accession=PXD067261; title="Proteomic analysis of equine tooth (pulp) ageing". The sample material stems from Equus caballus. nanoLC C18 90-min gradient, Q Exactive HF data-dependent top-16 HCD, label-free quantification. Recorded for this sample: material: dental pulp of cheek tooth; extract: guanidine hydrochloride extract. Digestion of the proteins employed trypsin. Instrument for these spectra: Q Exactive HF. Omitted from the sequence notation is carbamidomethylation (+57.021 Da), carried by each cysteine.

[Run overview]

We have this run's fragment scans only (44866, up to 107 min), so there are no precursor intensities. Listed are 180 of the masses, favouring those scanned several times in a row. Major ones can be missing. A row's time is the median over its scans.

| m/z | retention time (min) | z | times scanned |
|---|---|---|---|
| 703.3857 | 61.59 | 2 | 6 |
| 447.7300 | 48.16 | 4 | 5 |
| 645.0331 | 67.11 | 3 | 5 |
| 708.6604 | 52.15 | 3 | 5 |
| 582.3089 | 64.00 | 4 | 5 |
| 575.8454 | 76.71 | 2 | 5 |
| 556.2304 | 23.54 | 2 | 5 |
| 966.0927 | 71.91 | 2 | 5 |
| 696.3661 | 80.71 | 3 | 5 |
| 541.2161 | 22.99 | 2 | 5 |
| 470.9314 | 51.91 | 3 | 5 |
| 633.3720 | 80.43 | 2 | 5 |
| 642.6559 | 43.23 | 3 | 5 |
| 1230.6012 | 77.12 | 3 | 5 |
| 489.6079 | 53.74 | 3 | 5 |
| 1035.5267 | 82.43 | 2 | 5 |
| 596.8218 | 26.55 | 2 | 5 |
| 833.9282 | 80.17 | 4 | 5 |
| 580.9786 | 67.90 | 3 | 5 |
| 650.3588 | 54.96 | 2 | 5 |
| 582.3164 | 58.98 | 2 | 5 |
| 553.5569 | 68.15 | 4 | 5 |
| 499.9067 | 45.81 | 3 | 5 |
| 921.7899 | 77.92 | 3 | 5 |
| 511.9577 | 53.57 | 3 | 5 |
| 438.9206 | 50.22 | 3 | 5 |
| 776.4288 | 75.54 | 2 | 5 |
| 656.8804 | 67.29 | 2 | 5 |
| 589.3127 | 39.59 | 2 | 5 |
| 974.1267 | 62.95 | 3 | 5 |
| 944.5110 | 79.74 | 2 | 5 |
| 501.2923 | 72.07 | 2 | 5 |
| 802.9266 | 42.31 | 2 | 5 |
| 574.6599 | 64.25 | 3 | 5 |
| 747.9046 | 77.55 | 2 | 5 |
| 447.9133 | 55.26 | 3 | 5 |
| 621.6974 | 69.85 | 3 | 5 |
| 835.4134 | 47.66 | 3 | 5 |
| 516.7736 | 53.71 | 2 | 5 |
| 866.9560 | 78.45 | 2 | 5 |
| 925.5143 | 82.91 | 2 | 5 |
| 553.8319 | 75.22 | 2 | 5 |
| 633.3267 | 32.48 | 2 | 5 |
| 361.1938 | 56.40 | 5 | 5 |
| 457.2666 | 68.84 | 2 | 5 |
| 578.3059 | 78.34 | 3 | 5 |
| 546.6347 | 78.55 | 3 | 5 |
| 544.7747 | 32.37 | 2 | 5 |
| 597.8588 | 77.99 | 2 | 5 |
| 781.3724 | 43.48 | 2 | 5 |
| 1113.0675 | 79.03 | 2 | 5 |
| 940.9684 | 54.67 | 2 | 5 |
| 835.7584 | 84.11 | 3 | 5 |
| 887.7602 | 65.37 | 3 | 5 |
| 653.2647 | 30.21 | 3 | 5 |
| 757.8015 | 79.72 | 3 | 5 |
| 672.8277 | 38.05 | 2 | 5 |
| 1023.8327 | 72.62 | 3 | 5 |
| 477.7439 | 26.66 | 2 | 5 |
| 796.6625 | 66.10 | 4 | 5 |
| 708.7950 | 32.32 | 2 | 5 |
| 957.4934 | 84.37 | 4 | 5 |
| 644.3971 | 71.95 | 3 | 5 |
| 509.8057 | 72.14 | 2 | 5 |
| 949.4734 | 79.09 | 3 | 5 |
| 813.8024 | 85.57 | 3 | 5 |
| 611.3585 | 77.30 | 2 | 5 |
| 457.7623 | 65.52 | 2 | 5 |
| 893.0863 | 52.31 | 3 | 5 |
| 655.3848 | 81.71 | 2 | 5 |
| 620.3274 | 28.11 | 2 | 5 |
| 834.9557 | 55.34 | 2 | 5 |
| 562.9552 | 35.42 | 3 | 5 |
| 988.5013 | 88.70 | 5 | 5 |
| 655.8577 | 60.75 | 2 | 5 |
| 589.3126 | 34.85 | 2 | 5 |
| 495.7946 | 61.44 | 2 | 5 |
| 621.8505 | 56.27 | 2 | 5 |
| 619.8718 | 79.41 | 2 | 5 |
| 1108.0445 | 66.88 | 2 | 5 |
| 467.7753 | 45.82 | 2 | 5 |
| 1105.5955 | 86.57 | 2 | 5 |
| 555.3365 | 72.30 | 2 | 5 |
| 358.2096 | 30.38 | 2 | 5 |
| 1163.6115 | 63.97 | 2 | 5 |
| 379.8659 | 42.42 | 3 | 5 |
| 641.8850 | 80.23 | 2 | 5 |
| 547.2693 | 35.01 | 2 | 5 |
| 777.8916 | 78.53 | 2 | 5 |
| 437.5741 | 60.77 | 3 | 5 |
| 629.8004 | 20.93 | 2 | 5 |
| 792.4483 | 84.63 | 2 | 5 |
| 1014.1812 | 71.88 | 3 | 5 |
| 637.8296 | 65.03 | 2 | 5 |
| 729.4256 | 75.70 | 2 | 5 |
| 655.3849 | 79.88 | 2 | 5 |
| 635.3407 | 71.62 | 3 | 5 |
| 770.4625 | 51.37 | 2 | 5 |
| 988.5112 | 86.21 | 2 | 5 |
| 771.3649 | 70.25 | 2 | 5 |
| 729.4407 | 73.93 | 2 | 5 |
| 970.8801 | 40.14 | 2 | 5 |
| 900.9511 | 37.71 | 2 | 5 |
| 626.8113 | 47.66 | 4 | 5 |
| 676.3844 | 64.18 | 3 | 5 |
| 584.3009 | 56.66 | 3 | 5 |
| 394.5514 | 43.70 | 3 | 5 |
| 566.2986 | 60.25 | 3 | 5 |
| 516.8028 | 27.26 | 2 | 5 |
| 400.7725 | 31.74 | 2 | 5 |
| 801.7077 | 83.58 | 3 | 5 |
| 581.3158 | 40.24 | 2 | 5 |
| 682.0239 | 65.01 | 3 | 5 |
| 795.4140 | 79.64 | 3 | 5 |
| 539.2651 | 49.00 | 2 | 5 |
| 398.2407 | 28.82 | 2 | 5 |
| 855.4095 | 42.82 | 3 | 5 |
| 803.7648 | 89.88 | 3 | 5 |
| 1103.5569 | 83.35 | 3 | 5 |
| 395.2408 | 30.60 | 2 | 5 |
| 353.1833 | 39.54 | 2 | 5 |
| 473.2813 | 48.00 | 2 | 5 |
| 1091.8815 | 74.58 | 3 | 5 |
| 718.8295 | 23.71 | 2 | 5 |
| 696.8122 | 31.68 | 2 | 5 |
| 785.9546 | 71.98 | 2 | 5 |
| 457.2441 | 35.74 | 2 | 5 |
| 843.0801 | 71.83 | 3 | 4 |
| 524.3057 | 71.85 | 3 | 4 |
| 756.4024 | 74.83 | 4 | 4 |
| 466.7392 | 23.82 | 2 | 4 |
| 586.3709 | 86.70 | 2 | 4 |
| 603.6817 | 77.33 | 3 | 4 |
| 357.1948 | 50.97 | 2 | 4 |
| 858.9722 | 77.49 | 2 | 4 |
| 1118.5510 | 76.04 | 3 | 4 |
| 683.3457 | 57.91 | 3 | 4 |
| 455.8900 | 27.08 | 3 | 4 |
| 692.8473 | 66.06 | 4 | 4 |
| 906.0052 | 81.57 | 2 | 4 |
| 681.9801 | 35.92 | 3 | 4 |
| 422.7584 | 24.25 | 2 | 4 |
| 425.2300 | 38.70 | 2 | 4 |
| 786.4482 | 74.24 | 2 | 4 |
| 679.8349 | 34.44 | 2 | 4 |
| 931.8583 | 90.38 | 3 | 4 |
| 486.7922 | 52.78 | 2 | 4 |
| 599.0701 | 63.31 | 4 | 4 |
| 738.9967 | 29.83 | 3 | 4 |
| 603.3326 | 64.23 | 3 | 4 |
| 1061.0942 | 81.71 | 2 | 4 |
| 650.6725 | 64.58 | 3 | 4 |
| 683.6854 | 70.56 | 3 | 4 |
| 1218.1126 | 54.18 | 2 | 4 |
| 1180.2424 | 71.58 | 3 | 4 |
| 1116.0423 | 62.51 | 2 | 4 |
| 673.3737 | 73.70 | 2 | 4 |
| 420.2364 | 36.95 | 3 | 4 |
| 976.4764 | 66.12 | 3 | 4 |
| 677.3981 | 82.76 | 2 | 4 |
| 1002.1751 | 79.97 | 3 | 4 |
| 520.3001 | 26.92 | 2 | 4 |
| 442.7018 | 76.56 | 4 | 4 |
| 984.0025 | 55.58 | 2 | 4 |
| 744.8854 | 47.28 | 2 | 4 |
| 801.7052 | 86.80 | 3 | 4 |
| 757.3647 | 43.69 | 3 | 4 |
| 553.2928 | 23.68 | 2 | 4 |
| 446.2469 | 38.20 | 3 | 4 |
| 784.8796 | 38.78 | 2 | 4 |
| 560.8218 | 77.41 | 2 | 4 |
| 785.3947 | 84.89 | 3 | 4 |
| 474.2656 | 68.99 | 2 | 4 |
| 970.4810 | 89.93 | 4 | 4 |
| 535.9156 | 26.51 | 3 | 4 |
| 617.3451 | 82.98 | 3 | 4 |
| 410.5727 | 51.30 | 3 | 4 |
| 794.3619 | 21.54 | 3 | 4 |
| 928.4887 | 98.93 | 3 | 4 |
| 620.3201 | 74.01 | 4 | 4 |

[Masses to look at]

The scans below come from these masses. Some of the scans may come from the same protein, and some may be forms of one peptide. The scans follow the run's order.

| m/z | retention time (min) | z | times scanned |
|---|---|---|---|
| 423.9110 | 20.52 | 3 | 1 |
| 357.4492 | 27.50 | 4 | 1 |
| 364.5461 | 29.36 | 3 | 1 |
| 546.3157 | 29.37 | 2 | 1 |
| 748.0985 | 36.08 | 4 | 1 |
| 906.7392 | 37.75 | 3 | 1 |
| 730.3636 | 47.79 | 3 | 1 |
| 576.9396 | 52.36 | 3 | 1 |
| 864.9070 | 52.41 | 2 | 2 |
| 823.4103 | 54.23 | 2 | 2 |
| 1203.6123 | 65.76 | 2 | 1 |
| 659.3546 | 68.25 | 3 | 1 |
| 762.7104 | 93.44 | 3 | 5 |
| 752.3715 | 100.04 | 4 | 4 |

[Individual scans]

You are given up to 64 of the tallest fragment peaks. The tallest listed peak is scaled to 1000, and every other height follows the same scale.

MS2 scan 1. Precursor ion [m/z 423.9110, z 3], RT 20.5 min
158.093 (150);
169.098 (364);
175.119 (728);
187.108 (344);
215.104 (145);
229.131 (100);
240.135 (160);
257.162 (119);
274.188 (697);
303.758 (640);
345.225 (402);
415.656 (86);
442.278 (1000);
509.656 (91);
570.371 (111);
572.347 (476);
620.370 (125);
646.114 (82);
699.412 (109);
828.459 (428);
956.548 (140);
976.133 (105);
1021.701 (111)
Assignments:
158.09,y1-NH3
169.10,int(PA)
175.12,y1
187.11,a2
215.10,b2
257.16,y2-NH3
274.19,y2
345.23,y3
442.28,y4
570.37,y5
699.41,y6
828.46,b7
956.55,y8
Peptide: VDVKEEKPAVR - high

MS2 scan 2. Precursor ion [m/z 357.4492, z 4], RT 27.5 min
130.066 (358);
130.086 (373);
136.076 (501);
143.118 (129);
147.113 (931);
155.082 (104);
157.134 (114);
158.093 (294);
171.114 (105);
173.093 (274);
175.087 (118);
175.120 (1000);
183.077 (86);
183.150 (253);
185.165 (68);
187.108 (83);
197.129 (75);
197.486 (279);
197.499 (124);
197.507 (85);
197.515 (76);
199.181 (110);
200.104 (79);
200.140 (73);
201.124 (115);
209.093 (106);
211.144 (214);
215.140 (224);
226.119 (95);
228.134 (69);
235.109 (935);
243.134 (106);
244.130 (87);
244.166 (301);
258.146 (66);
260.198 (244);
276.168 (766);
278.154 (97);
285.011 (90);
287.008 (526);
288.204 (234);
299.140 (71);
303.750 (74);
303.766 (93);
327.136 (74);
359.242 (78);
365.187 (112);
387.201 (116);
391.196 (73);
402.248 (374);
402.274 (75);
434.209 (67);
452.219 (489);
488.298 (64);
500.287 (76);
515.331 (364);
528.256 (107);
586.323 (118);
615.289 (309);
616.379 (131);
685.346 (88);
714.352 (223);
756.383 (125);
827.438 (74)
Assignments:
158.09,y1-NH3
175.12,y1
199.18,a2
276.17,y2
299.14,y5-H2O^2
391.20,y3
528.26,y4
615.29,y5
714.35,y6
827.44,y7
Peptide: LIDKEIVSHDTR via the M+1 peak - high

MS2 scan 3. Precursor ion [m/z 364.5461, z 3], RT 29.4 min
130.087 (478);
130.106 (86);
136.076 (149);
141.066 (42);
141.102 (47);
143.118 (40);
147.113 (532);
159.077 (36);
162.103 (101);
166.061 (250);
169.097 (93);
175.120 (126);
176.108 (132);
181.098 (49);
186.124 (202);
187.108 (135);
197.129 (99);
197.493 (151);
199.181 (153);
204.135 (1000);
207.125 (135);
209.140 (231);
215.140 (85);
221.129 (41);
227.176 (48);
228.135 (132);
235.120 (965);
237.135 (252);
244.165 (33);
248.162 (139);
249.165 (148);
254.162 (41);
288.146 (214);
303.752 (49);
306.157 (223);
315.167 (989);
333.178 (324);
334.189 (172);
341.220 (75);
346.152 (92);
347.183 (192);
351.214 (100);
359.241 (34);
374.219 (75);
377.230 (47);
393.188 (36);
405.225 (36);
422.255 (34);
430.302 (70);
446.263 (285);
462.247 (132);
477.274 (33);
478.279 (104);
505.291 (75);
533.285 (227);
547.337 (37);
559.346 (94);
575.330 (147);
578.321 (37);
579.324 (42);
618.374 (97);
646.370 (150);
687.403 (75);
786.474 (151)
Assignments:
130.09,y1-NH3
141.10,a2
147.11,y1
169.10,b2
186.12,y2-H2O
187.11,y2-NH3
199.18,int(LI-CO)
204.14,y2
207.13,int(PH-CO)
209.14,int(HV-CO)
227.18,int(LI)
228.14,int(VQ)
235.12,int(PH)
237.14,int(HV)
288.15,b3-H2O
306.16,b3
315.17,y3-H2O
333.18,y3
334.19,int(PHV)
341.22,int(VQL)
377.23,a4
405.23,b4
446.26,y4
462.25,int(PHVQ)
478.28,int(HVQL)
505.29,a5
533.29,b5
559.35,y5
575.33,int(PHVQL)
618.37,a6
646.37,b6
687.40,y6
786.47,y7
Peptide: APHVQLIEGK - high

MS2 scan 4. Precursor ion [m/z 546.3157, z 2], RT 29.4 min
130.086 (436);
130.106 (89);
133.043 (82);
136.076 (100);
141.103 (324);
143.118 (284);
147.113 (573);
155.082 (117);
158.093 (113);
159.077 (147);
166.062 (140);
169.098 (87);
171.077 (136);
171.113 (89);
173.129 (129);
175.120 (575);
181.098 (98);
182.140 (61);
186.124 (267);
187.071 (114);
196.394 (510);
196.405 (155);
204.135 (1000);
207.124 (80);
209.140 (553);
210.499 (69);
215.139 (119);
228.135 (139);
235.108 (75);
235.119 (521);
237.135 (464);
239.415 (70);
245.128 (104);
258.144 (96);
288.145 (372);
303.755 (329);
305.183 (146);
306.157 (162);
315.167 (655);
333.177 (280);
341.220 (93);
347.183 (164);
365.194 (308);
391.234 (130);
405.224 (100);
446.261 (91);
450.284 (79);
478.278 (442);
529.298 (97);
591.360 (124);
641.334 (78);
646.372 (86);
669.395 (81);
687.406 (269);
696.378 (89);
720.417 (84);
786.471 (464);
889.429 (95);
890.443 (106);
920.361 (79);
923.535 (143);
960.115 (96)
Same neutral mass as scan 3, at another charge and at about the same time. Recurring here: that scan's b4, b6, y1, y2, y3, y4, y6 and y7.
Assignments:
130.09,y1-NH3
141.10,a2
147.11,y1
169.10,b2
186.12,y2-H2O
204.14,y2
258.14,b5-H2O^2
288.15,b3-H2O
306.16,b3
315.17,y3-H2O
333.18,y3
341.22,int(VQL)
365.19,int(HVQ)
405.22,b4
446.26,y4
478.28,int(HVQL)
646.37,b6
669.40,y6-H2O
687.41,y6
786.47,y7
923.54,y8
Peptide: APHVQLIEGK - high

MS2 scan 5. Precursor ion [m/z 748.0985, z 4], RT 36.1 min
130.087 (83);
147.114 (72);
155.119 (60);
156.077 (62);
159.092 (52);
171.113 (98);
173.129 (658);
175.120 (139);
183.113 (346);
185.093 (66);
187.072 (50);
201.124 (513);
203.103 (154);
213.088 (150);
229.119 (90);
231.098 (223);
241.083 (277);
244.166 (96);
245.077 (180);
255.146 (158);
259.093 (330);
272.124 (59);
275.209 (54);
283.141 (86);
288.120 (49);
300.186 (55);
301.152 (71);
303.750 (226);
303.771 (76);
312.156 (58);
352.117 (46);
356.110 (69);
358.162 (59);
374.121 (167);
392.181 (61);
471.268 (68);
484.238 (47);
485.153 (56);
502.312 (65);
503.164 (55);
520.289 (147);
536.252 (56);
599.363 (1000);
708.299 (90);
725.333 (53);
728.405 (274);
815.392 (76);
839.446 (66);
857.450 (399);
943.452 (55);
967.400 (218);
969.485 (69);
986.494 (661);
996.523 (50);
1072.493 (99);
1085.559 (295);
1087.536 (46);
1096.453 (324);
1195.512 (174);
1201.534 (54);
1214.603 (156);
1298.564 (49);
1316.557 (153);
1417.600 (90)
Assignments:
130.09,y1-NH3
147.11,y1
173.13,a2
183.11,b2-H2O
187.07,int(EG)
201.12,b2
203.10,int(TE-CO)
213.09,int(TE-H2O)
229.12,int(EV)
231.10,int(TE)
241.08,int(EE-H2O)
245.08,int(ED)
259.09,int(EE)
288.12,int(TEG)
300.19,y6^2
312.16,b3-H2O
356.11,int(EED-H2O)
358.16,int(EEV)
374.12,int(EED)
502.31,y5
503.16,int(EEDE)
599.36,y6
728.41,y7
839.45,y8-H2O
857.45,y8
986.49,y9
1085.56,y10
1195.51,b20^2
1214.60,y11
Peptide: VTEGTIREEQEEDEEEVEEEPGRAAK via the M+1 peak - fairly high

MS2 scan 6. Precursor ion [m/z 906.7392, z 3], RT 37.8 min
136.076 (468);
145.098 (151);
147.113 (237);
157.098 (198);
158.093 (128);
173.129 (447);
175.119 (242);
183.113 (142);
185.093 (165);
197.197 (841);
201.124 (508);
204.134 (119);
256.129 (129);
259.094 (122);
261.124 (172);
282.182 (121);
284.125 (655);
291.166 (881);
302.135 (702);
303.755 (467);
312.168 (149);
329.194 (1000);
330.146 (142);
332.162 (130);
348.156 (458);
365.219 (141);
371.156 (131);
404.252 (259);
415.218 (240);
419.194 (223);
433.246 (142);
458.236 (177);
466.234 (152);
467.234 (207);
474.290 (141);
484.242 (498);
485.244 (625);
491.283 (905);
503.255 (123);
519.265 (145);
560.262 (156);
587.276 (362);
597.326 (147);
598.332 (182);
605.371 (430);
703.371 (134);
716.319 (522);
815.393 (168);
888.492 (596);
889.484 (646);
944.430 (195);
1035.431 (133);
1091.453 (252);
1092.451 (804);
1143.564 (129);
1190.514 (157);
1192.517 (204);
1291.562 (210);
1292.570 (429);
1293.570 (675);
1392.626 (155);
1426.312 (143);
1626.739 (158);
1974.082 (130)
Assignments:
158.09,y1-NH3
173.13,a2
175.12,y1
183.11,b2-H2O
201.12,b2
284.13,int(EPG)
312.17,y3-NH3
329.19,y3
458.24,y4
587.28,y5
716.32,y6
815.39,y7
944.43,y8
1143.56,b10
Peptide: VTEGTIREEQEEDEEEVEEEPGR - fairly high

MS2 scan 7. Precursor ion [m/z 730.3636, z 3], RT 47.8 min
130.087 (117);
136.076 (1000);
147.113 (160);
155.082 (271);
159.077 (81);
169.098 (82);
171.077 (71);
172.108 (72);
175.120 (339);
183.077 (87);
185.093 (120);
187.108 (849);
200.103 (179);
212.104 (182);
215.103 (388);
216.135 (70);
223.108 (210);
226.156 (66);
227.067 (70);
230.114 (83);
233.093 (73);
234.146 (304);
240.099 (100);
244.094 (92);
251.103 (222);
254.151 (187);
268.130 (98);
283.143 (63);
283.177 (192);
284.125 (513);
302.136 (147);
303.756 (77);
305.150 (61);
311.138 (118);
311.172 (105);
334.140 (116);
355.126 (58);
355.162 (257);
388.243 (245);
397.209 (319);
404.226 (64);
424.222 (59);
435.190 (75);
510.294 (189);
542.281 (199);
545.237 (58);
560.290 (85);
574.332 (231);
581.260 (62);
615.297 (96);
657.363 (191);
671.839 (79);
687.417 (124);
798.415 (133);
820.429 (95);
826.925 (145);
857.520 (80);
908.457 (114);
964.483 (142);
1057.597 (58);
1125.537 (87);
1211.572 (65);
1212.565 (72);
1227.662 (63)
Assignments:
136.08,immonium Y
155.08,int(GP)
159.08,int(SA)
169.10,int(PA)
175.12,y1
185.09,int(SP)
187.11,a2
212.10,int(GPG)
215.10,b2
254.15,int(PGV)
284.13,b3-H2O
302.14,b3
311.17,int(GPGV)
355.16,b4-H2O
388.24,y3
542.28,y5-H2O
560.29,y5
615.30,y12^2
671.84,y13^2
798.42,y16^2
826.93,y17^2
908.46,y18^2
1211.57,y12-H2O
1212.57,y12-NH3
Peptide: DVSAYGPGVISPAVAEDGDGRR via the M+1 peak - fairly high

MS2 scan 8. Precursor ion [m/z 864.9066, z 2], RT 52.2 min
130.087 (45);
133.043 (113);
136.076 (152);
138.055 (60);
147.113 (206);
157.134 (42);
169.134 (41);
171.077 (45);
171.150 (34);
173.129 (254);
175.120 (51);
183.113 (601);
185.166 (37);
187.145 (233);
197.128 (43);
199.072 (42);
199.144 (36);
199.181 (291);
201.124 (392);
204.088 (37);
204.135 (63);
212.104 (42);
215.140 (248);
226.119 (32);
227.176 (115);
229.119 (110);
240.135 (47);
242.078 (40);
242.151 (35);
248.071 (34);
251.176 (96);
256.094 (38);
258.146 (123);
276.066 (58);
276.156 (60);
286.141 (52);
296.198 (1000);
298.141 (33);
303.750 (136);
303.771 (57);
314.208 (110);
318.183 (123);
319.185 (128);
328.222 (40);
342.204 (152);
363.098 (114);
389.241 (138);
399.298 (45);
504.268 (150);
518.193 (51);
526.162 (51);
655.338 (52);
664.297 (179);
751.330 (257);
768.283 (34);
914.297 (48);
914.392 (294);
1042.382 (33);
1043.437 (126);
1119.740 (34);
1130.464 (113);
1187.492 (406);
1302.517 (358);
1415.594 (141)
Assignments:
130.09,y1-NH3
133.04,immonium C(cam)
136.08,immonium Y
147.11,y1
173.13,a2
183.11,b2-H2O
187.15,int(TL-CO)
197.13,int(TL-H2O)
199.18,int(LL-CO)
201.12,b2
215.14,int(TL)
227.18,int(LL)
229.12,int(LD)
248.07,int(SC)
258.15,y2-H2O
276.07,int(CD)
276.16,y2
286.14,int(LDG)
296.20,b3-H2O
314.21,b3
328.22,int(TLL)
342.20,int(LLD)
363.10,int(SCD)
389.24,y3
504.27,y4
518.19,int(CDLE)
526.16,int(YSCD)
664.30,y5
751.33,y6
914.39,y7
1043.44,y8
1130.46,y9
1187.49,y10
1302.52,y11
1415.59,y12
Peptide: VTLLDGSEYSCDLEK - high

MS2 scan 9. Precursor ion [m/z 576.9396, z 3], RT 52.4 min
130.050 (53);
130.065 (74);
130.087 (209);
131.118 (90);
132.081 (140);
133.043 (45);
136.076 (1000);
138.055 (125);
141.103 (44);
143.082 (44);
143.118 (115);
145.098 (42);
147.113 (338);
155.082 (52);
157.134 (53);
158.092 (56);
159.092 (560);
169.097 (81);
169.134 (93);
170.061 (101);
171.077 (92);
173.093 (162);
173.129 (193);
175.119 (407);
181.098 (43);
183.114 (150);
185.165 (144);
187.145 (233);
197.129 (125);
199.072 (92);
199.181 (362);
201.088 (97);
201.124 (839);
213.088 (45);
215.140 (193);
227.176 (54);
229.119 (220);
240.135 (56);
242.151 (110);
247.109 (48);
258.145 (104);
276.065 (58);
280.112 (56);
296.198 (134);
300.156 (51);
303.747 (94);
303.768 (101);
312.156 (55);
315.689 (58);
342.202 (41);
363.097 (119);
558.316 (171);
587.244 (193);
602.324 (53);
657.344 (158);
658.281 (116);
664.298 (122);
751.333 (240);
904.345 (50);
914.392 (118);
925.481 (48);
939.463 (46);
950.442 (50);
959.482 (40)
Same neutral mass as scan 8, in a different charge state and at about the same time. Shared peaks include scan 8's b2, y1, y5, y6 and y7.
Assignments:
130.09,y1-NH3
133.04,immonium C(cam)
136.08,immonium Y
147.11,y1
173.13,a2
183.11,b2-H2O
201.12,b2
258.15,y2-H2O
296.20,b3-H2O
342.20,int(LLD)
363.10,int(SCD)
664.30,y5
751.33,y6
914.39,y7
Peptide: VTLLDGSEYSCDLEK - fairly high

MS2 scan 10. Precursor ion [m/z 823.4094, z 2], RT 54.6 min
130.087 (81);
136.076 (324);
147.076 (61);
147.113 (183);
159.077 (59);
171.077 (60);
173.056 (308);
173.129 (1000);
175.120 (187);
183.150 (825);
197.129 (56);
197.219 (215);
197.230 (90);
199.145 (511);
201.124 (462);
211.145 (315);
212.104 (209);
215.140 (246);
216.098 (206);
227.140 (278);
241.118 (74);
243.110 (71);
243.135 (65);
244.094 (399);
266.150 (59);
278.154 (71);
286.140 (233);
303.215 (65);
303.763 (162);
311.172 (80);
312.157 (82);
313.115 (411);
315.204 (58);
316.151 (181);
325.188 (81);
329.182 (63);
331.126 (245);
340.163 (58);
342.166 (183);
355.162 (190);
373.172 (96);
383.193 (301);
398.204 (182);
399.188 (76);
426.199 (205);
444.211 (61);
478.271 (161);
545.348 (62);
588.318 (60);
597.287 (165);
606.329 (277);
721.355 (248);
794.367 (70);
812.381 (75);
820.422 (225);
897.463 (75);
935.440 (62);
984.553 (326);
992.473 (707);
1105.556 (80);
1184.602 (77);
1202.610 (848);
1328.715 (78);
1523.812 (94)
Assignments:
130.09,y1-NH3
147.11,y1
173.06,int(DG)
173.13,a2
183.15,int(PI-CO)
201.12,b2
211.15,int(PI)
216.10,int(QS)
244.09,int(DQ)
278.15,y2
286.14,int(LDG)
311.17,int(QSL-H2O)
313.12,int(DQS-H2O)
316.15,b3
329.18,int(QSL)
331.13,int(DQS)
355.16,b4-H2O
373.17,b4
383.19,int(PIGD)
426.20,b5-H2O
444.21,b5
478.27,y4
588.32,y5-H2O
597.29,int(PIGDVD)
606.33,y5
721.36,y6
820.42,y7
992.47,y9
1105.56,y10
1184.60,y11-H2O
1202.61,y11
Peptide: SLDGAPIGDVDQSLMK - high

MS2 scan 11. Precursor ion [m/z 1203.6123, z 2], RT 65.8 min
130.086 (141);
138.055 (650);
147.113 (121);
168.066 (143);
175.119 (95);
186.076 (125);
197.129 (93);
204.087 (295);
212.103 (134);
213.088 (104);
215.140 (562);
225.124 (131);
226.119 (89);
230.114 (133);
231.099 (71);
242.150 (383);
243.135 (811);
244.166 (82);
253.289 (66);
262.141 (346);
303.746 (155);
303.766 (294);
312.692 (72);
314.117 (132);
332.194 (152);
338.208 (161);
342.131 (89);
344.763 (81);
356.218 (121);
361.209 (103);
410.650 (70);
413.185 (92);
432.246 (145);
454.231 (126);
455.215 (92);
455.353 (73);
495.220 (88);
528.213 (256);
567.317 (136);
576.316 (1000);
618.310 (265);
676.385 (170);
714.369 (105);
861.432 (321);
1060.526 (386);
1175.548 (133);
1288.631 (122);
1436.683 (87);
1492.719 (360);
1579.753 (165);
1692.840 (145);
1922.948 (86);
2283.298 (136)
Assignments:
130.09,y1-NH3
147.11,y1
212.10,int(QT-H2O)
213.09,int(TE-H2O)
215.14,a2
225.12,b2-H2O
230.11,int(QT)
231.10,int(TE)
242.15,int(LQ)
243.14,b2
262.14,y2
338.21,b3-H2O
356.22,b3
361.21,y3
432.25,y4
567.32,b5-H2O
618.31,y6
714.37,b6
861.43,y8
1060.53,y10
1175.55,y11
1288.63,y12
1492.72,y14
1579.75,y15
1692.84,y16
1922.95,y18
Peptide: ELLQTELSGFLDAQKDADAVDK - high

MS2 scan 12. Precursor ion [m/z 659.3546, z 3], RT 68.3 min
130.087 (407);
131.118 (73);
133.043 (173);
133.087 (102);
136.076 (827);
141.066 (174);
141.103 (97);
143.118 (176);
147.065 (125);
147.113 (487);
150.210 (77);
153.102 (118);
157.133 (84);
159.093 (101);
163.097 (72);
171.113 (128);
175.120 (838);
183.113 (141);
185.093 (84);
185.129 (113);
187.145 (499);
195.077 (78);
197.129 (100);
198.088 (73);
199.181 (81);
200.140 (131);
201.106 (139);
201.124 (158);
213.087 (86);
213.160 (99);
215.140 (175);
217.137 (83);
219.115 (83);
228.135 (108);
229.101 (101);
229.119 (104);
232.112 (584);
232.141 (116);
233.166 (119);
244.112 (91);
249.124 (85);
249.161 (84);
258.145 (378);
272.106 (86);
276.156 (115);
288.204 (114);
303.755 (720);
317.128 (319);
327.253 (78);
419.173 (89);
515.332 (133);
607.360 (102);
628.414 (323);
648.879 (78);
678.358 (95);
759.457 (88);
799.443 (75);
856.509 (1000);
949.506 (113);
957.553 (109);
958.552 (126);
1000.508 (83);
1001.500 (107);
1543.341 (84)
Assignments:
133.04,a1
175.12,y1
232.11,a2
288.20,y2
317.13,b3
515.33,y4
628.41,y5
759.46,y6
856.51,y7
957.55,y8
958.55,y8 isotope
Peptide: CVGMIAGGTGITPMLQVIR via the M+2 peak - fairly high

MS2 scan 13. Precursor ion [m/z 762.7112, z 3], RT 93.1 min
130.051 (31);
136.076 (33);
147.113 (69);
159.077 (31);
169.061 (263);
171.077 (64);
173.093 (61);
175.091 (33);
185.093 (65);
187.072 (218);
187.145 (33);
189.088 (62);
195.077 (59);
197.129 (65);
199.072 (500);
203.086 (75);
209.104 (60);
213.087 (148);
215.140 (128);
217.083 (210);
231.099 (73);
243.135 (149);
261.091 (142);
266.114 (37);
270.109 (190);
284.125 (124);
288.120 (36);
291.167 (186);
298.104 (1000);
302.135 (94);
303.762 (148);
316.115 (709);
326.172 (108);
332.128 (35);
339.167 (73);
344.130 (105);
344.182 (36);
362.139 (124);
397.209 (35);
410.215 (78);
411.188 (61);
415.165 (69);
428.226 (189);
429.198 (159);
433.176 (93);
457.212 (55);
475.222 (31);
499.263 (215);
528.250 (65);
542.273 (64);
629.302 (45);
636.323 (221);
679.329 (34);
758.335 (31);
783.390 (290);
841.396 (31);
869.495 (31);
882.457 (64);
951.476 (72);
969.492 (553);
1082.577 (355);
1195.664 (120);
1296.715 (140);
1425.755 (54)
Assignments:
147.11,y1
159.08,a2
169.06,b2-H2O
173.09,int(TA)
175.09,int(AM-CO)
187.07,b2
187.15,int(TL-CO)
189.09,int(SE-CO)
197.13,int(TL-H2O)
199.07,int(SE-H2O)
203.09,int(AM)
209.10,int(HA)
213.09,int(ET-H2O)
215.14,int(TL)
217.08,int(SE)
231.10,int(ET)
243.14,int(EL)
261.09,int(ME)
284.13,int(ETA-H2O)
288.12,a3
291.17,y3
298.10,b3-H2O
302.14,int(ETA)
316.12,b3
326.17,int(LET-H2O)
332.13,int(AME)
344.13,int(MET-H2O)
344.18,int(LET)
362.14,int(MET)
410.22,y4-H2O
411.19,b4-H2O
428.23,y4
429.20,b4
433.18,int(ETAM)
475.22,int(METL)
499.26,y5
636.32,y6
783.39,y7
882.46,y8
951.48,y9-H2O
969.49,y9
1082.58,y10
1195.66,y11
1296.72,y12
1425.76,y13
Peptide: (+42.01)-GSELETAMETLISVFHAHSGK - high

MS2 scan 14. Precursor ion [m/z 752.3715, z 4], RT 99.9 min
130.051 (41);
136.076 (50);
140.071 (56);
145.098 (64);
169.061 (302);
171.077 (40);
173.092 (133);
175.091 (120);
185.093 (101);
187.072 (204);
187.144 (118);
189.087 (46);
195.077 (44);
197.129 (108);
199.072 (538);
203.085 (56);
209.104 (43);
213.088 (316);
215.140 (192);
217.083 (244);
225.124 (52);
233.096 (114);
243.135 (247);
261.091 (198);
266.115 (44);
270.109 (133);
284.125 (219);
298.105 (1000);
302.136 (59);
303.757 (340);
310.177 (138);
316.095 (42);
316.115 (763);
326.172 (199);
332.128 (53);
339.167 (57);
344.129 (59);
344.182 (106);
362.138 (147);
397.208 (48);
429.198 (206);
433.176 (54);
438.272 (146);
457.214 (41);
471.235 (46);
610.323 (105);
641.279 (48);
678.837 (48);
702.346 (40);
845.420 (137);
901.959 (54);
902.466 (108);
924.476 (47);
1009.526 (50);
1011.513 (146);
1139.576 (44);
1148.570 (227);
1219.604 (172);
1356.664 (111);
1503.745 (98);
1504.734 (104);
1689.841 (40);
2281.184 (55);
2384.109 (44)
Relative to scan 13, the neutral mass is about 720.35 Da heavier. The peaks in common include that scan's b2, b3 and b4. Moved by the same mass: scan 13's y3 to 1011.51 (y9 here), y4 to 1148.57 (y10 here), y5 to 1219.60 (y11 here), y6 to 1356.66 (y12 here), y9 to 1689.84 (y15 here).
Assignments:
136.08,immonium Y
145.10,int(TA-CO)
169.06,b2-H2O
173.09,int(TA)
175.09,int(AM-CO)
187.07,b2
187.14,int(TL-CO)
189.09,int(SE-CO)
197.13,int(TL-H2O)
199.07,int(SE-H2O)
203.09,int(AM)
209.10,int(HA)
215.14,int(TL)
217.08,int(SE)
225.12,int(EL-H2O)
233.10,int(ME-CO)
243.14,int(EL)
261.09,int(ME)
284.13,int(ETA-H2O)
298.11,b3-H2O
302.14,int(ETA)
310.18,y2
316.12,b3
326.17,int(LET-H2O)
332.13,int(AME)
344.13,int(MET-H2O)
344.18,int(LET)
362.14,int(MET)
429.20,b4
433.18,int(ETAM)
438.27,y3
471.24,int(SVFH)
610.32,y5
641.28,b6-H2O
678.84,y12^2
845.42,y15^2
901.96,y16^2
902.47,y16^2 isotope
924.48,y8
1011.51,y9
1148.57,y10
1219.60,y11
1356.66,y12
1503.75,b14
1689.84,y15
Peptide: (+42.01)-GSELETAMETLISVFHAHSGKEGDKYK - high

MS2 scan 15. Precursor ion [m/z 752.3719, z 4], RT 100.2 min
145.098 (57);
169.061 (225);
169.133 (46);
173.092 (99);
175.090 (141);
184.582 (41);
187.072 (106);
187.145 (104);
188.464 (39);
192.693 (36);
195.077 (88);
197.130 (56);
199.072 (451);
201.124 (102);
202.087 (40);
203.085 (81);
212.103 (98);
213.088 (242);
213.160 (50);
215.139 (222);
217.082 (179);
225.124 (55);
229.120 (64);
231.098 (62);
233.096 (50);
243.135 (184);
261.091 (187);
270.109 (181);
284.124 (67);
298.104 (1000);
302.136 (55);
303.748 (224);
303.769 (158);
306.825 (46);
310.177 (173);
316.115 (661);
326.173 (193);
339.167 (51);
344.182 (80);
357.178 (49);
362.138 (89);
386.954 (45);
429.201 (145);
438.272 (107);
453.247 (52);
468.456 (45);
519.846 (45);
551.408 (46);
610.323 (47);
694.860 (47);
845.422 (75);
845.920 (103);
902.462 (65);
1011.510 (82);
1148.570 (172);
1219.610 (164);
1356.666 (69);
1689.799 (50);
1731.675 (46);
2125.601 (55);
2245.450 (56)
The same precursor as scan 14 and at about the same time. Recurring here: scan 14's y2, y3, y5, y9, y10, y11, y12 and y15^2.
Assignments:
169.06,b2-H2O
187.07,b2
284.12,int(ETA-H2O)
298.10,b3-H2O
302.14,int(ETA)
310.18,y2
316.12,b3
326.17,int(LET-H2O)
344.18,int(LET)
362.14,int(MET)
429.20,b4
438.27,y3
610.32,y5
845.42,y15^2
845.92,y15^2 isotope
1011.51,y9
1148.57,y10
1219.61,y11
1356.67,y12
Peptide: (+42.01)-GSELETAMETLISVFHAHSGKEGDKYK - fairly high

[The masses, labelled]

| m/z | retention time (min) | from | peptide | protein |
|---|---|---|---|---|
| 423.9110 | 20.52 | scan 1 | VDVKEEKPAVR | EPB41L2 |
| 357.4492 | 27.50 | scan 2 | LIDKEIVSHDTR via the M+1 peak | CYB5R3 |
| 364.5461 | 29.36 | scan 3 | APHVQLIEGK | EPB41L2 |
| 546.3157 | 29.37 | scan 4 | APHVQLIEGK | EPB41L2 |
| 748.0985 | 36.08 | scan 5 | VTEGTIREEQEEDEEEVEEEPGRAAK via the M+1 peak | EPB41L2 |
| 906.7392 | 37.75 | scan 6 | VTEGTIREEQEEDEEEVEEEPGR | EPB41L2 |
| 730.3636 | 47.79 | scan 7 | DVSAYGPGVISPAVAEDGDGRR via the M+1 peak | EPB41L2 |
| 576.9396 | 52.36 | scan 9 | VTLLDGSEYSCDLEK | EPB41L2 |
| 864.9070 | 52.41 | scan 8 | VTLLDGSEYSCDLEK | EPB41L2 |
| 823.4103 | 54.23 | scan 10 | SLDGAPIGDVDQSLMK | EPB41L2 |
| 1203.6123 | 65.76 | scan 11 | ELLQTELSGFLDAQKDADAVDK | S100A1 |
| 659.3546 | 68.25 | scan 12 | CVGMIAGGTGITPMLQVIR via the M+2 peak | CYB5R3 |
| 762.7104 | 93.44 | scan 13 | (+42.01)-GSELETAMETLISVFHAHSGK | S100A1 |
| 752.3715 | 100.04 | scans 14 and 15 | (+42.01)-GSELETAMETLISVFHAHSGKEGDKYK | S100A1 |

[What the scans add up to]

- Scans 1, 3, 4, 5, 6, 7, 8, 9 and 10: 7 peptides of Protein 4.1 (EPB41L2, A0A3Q2LMX0). These scans cover residues 142-152, 214-228, 542-557, 565-586, 594-603 and 863-888 of its 1105 residues.
- Scans 2 and 12: 2 peptides of NADH-cytochrome b5 reductase (CYB5R3, A0A9L0SKQ3). These scans cover residues 55-66 and 182-200 of its 309 residues.
- Scans 11, 13, 14 and 15: 3 peptides of Protein S100-A1 (S100A1, F6UNB9). These scans cover residues 146-172 and 180-201 of its 238 residues.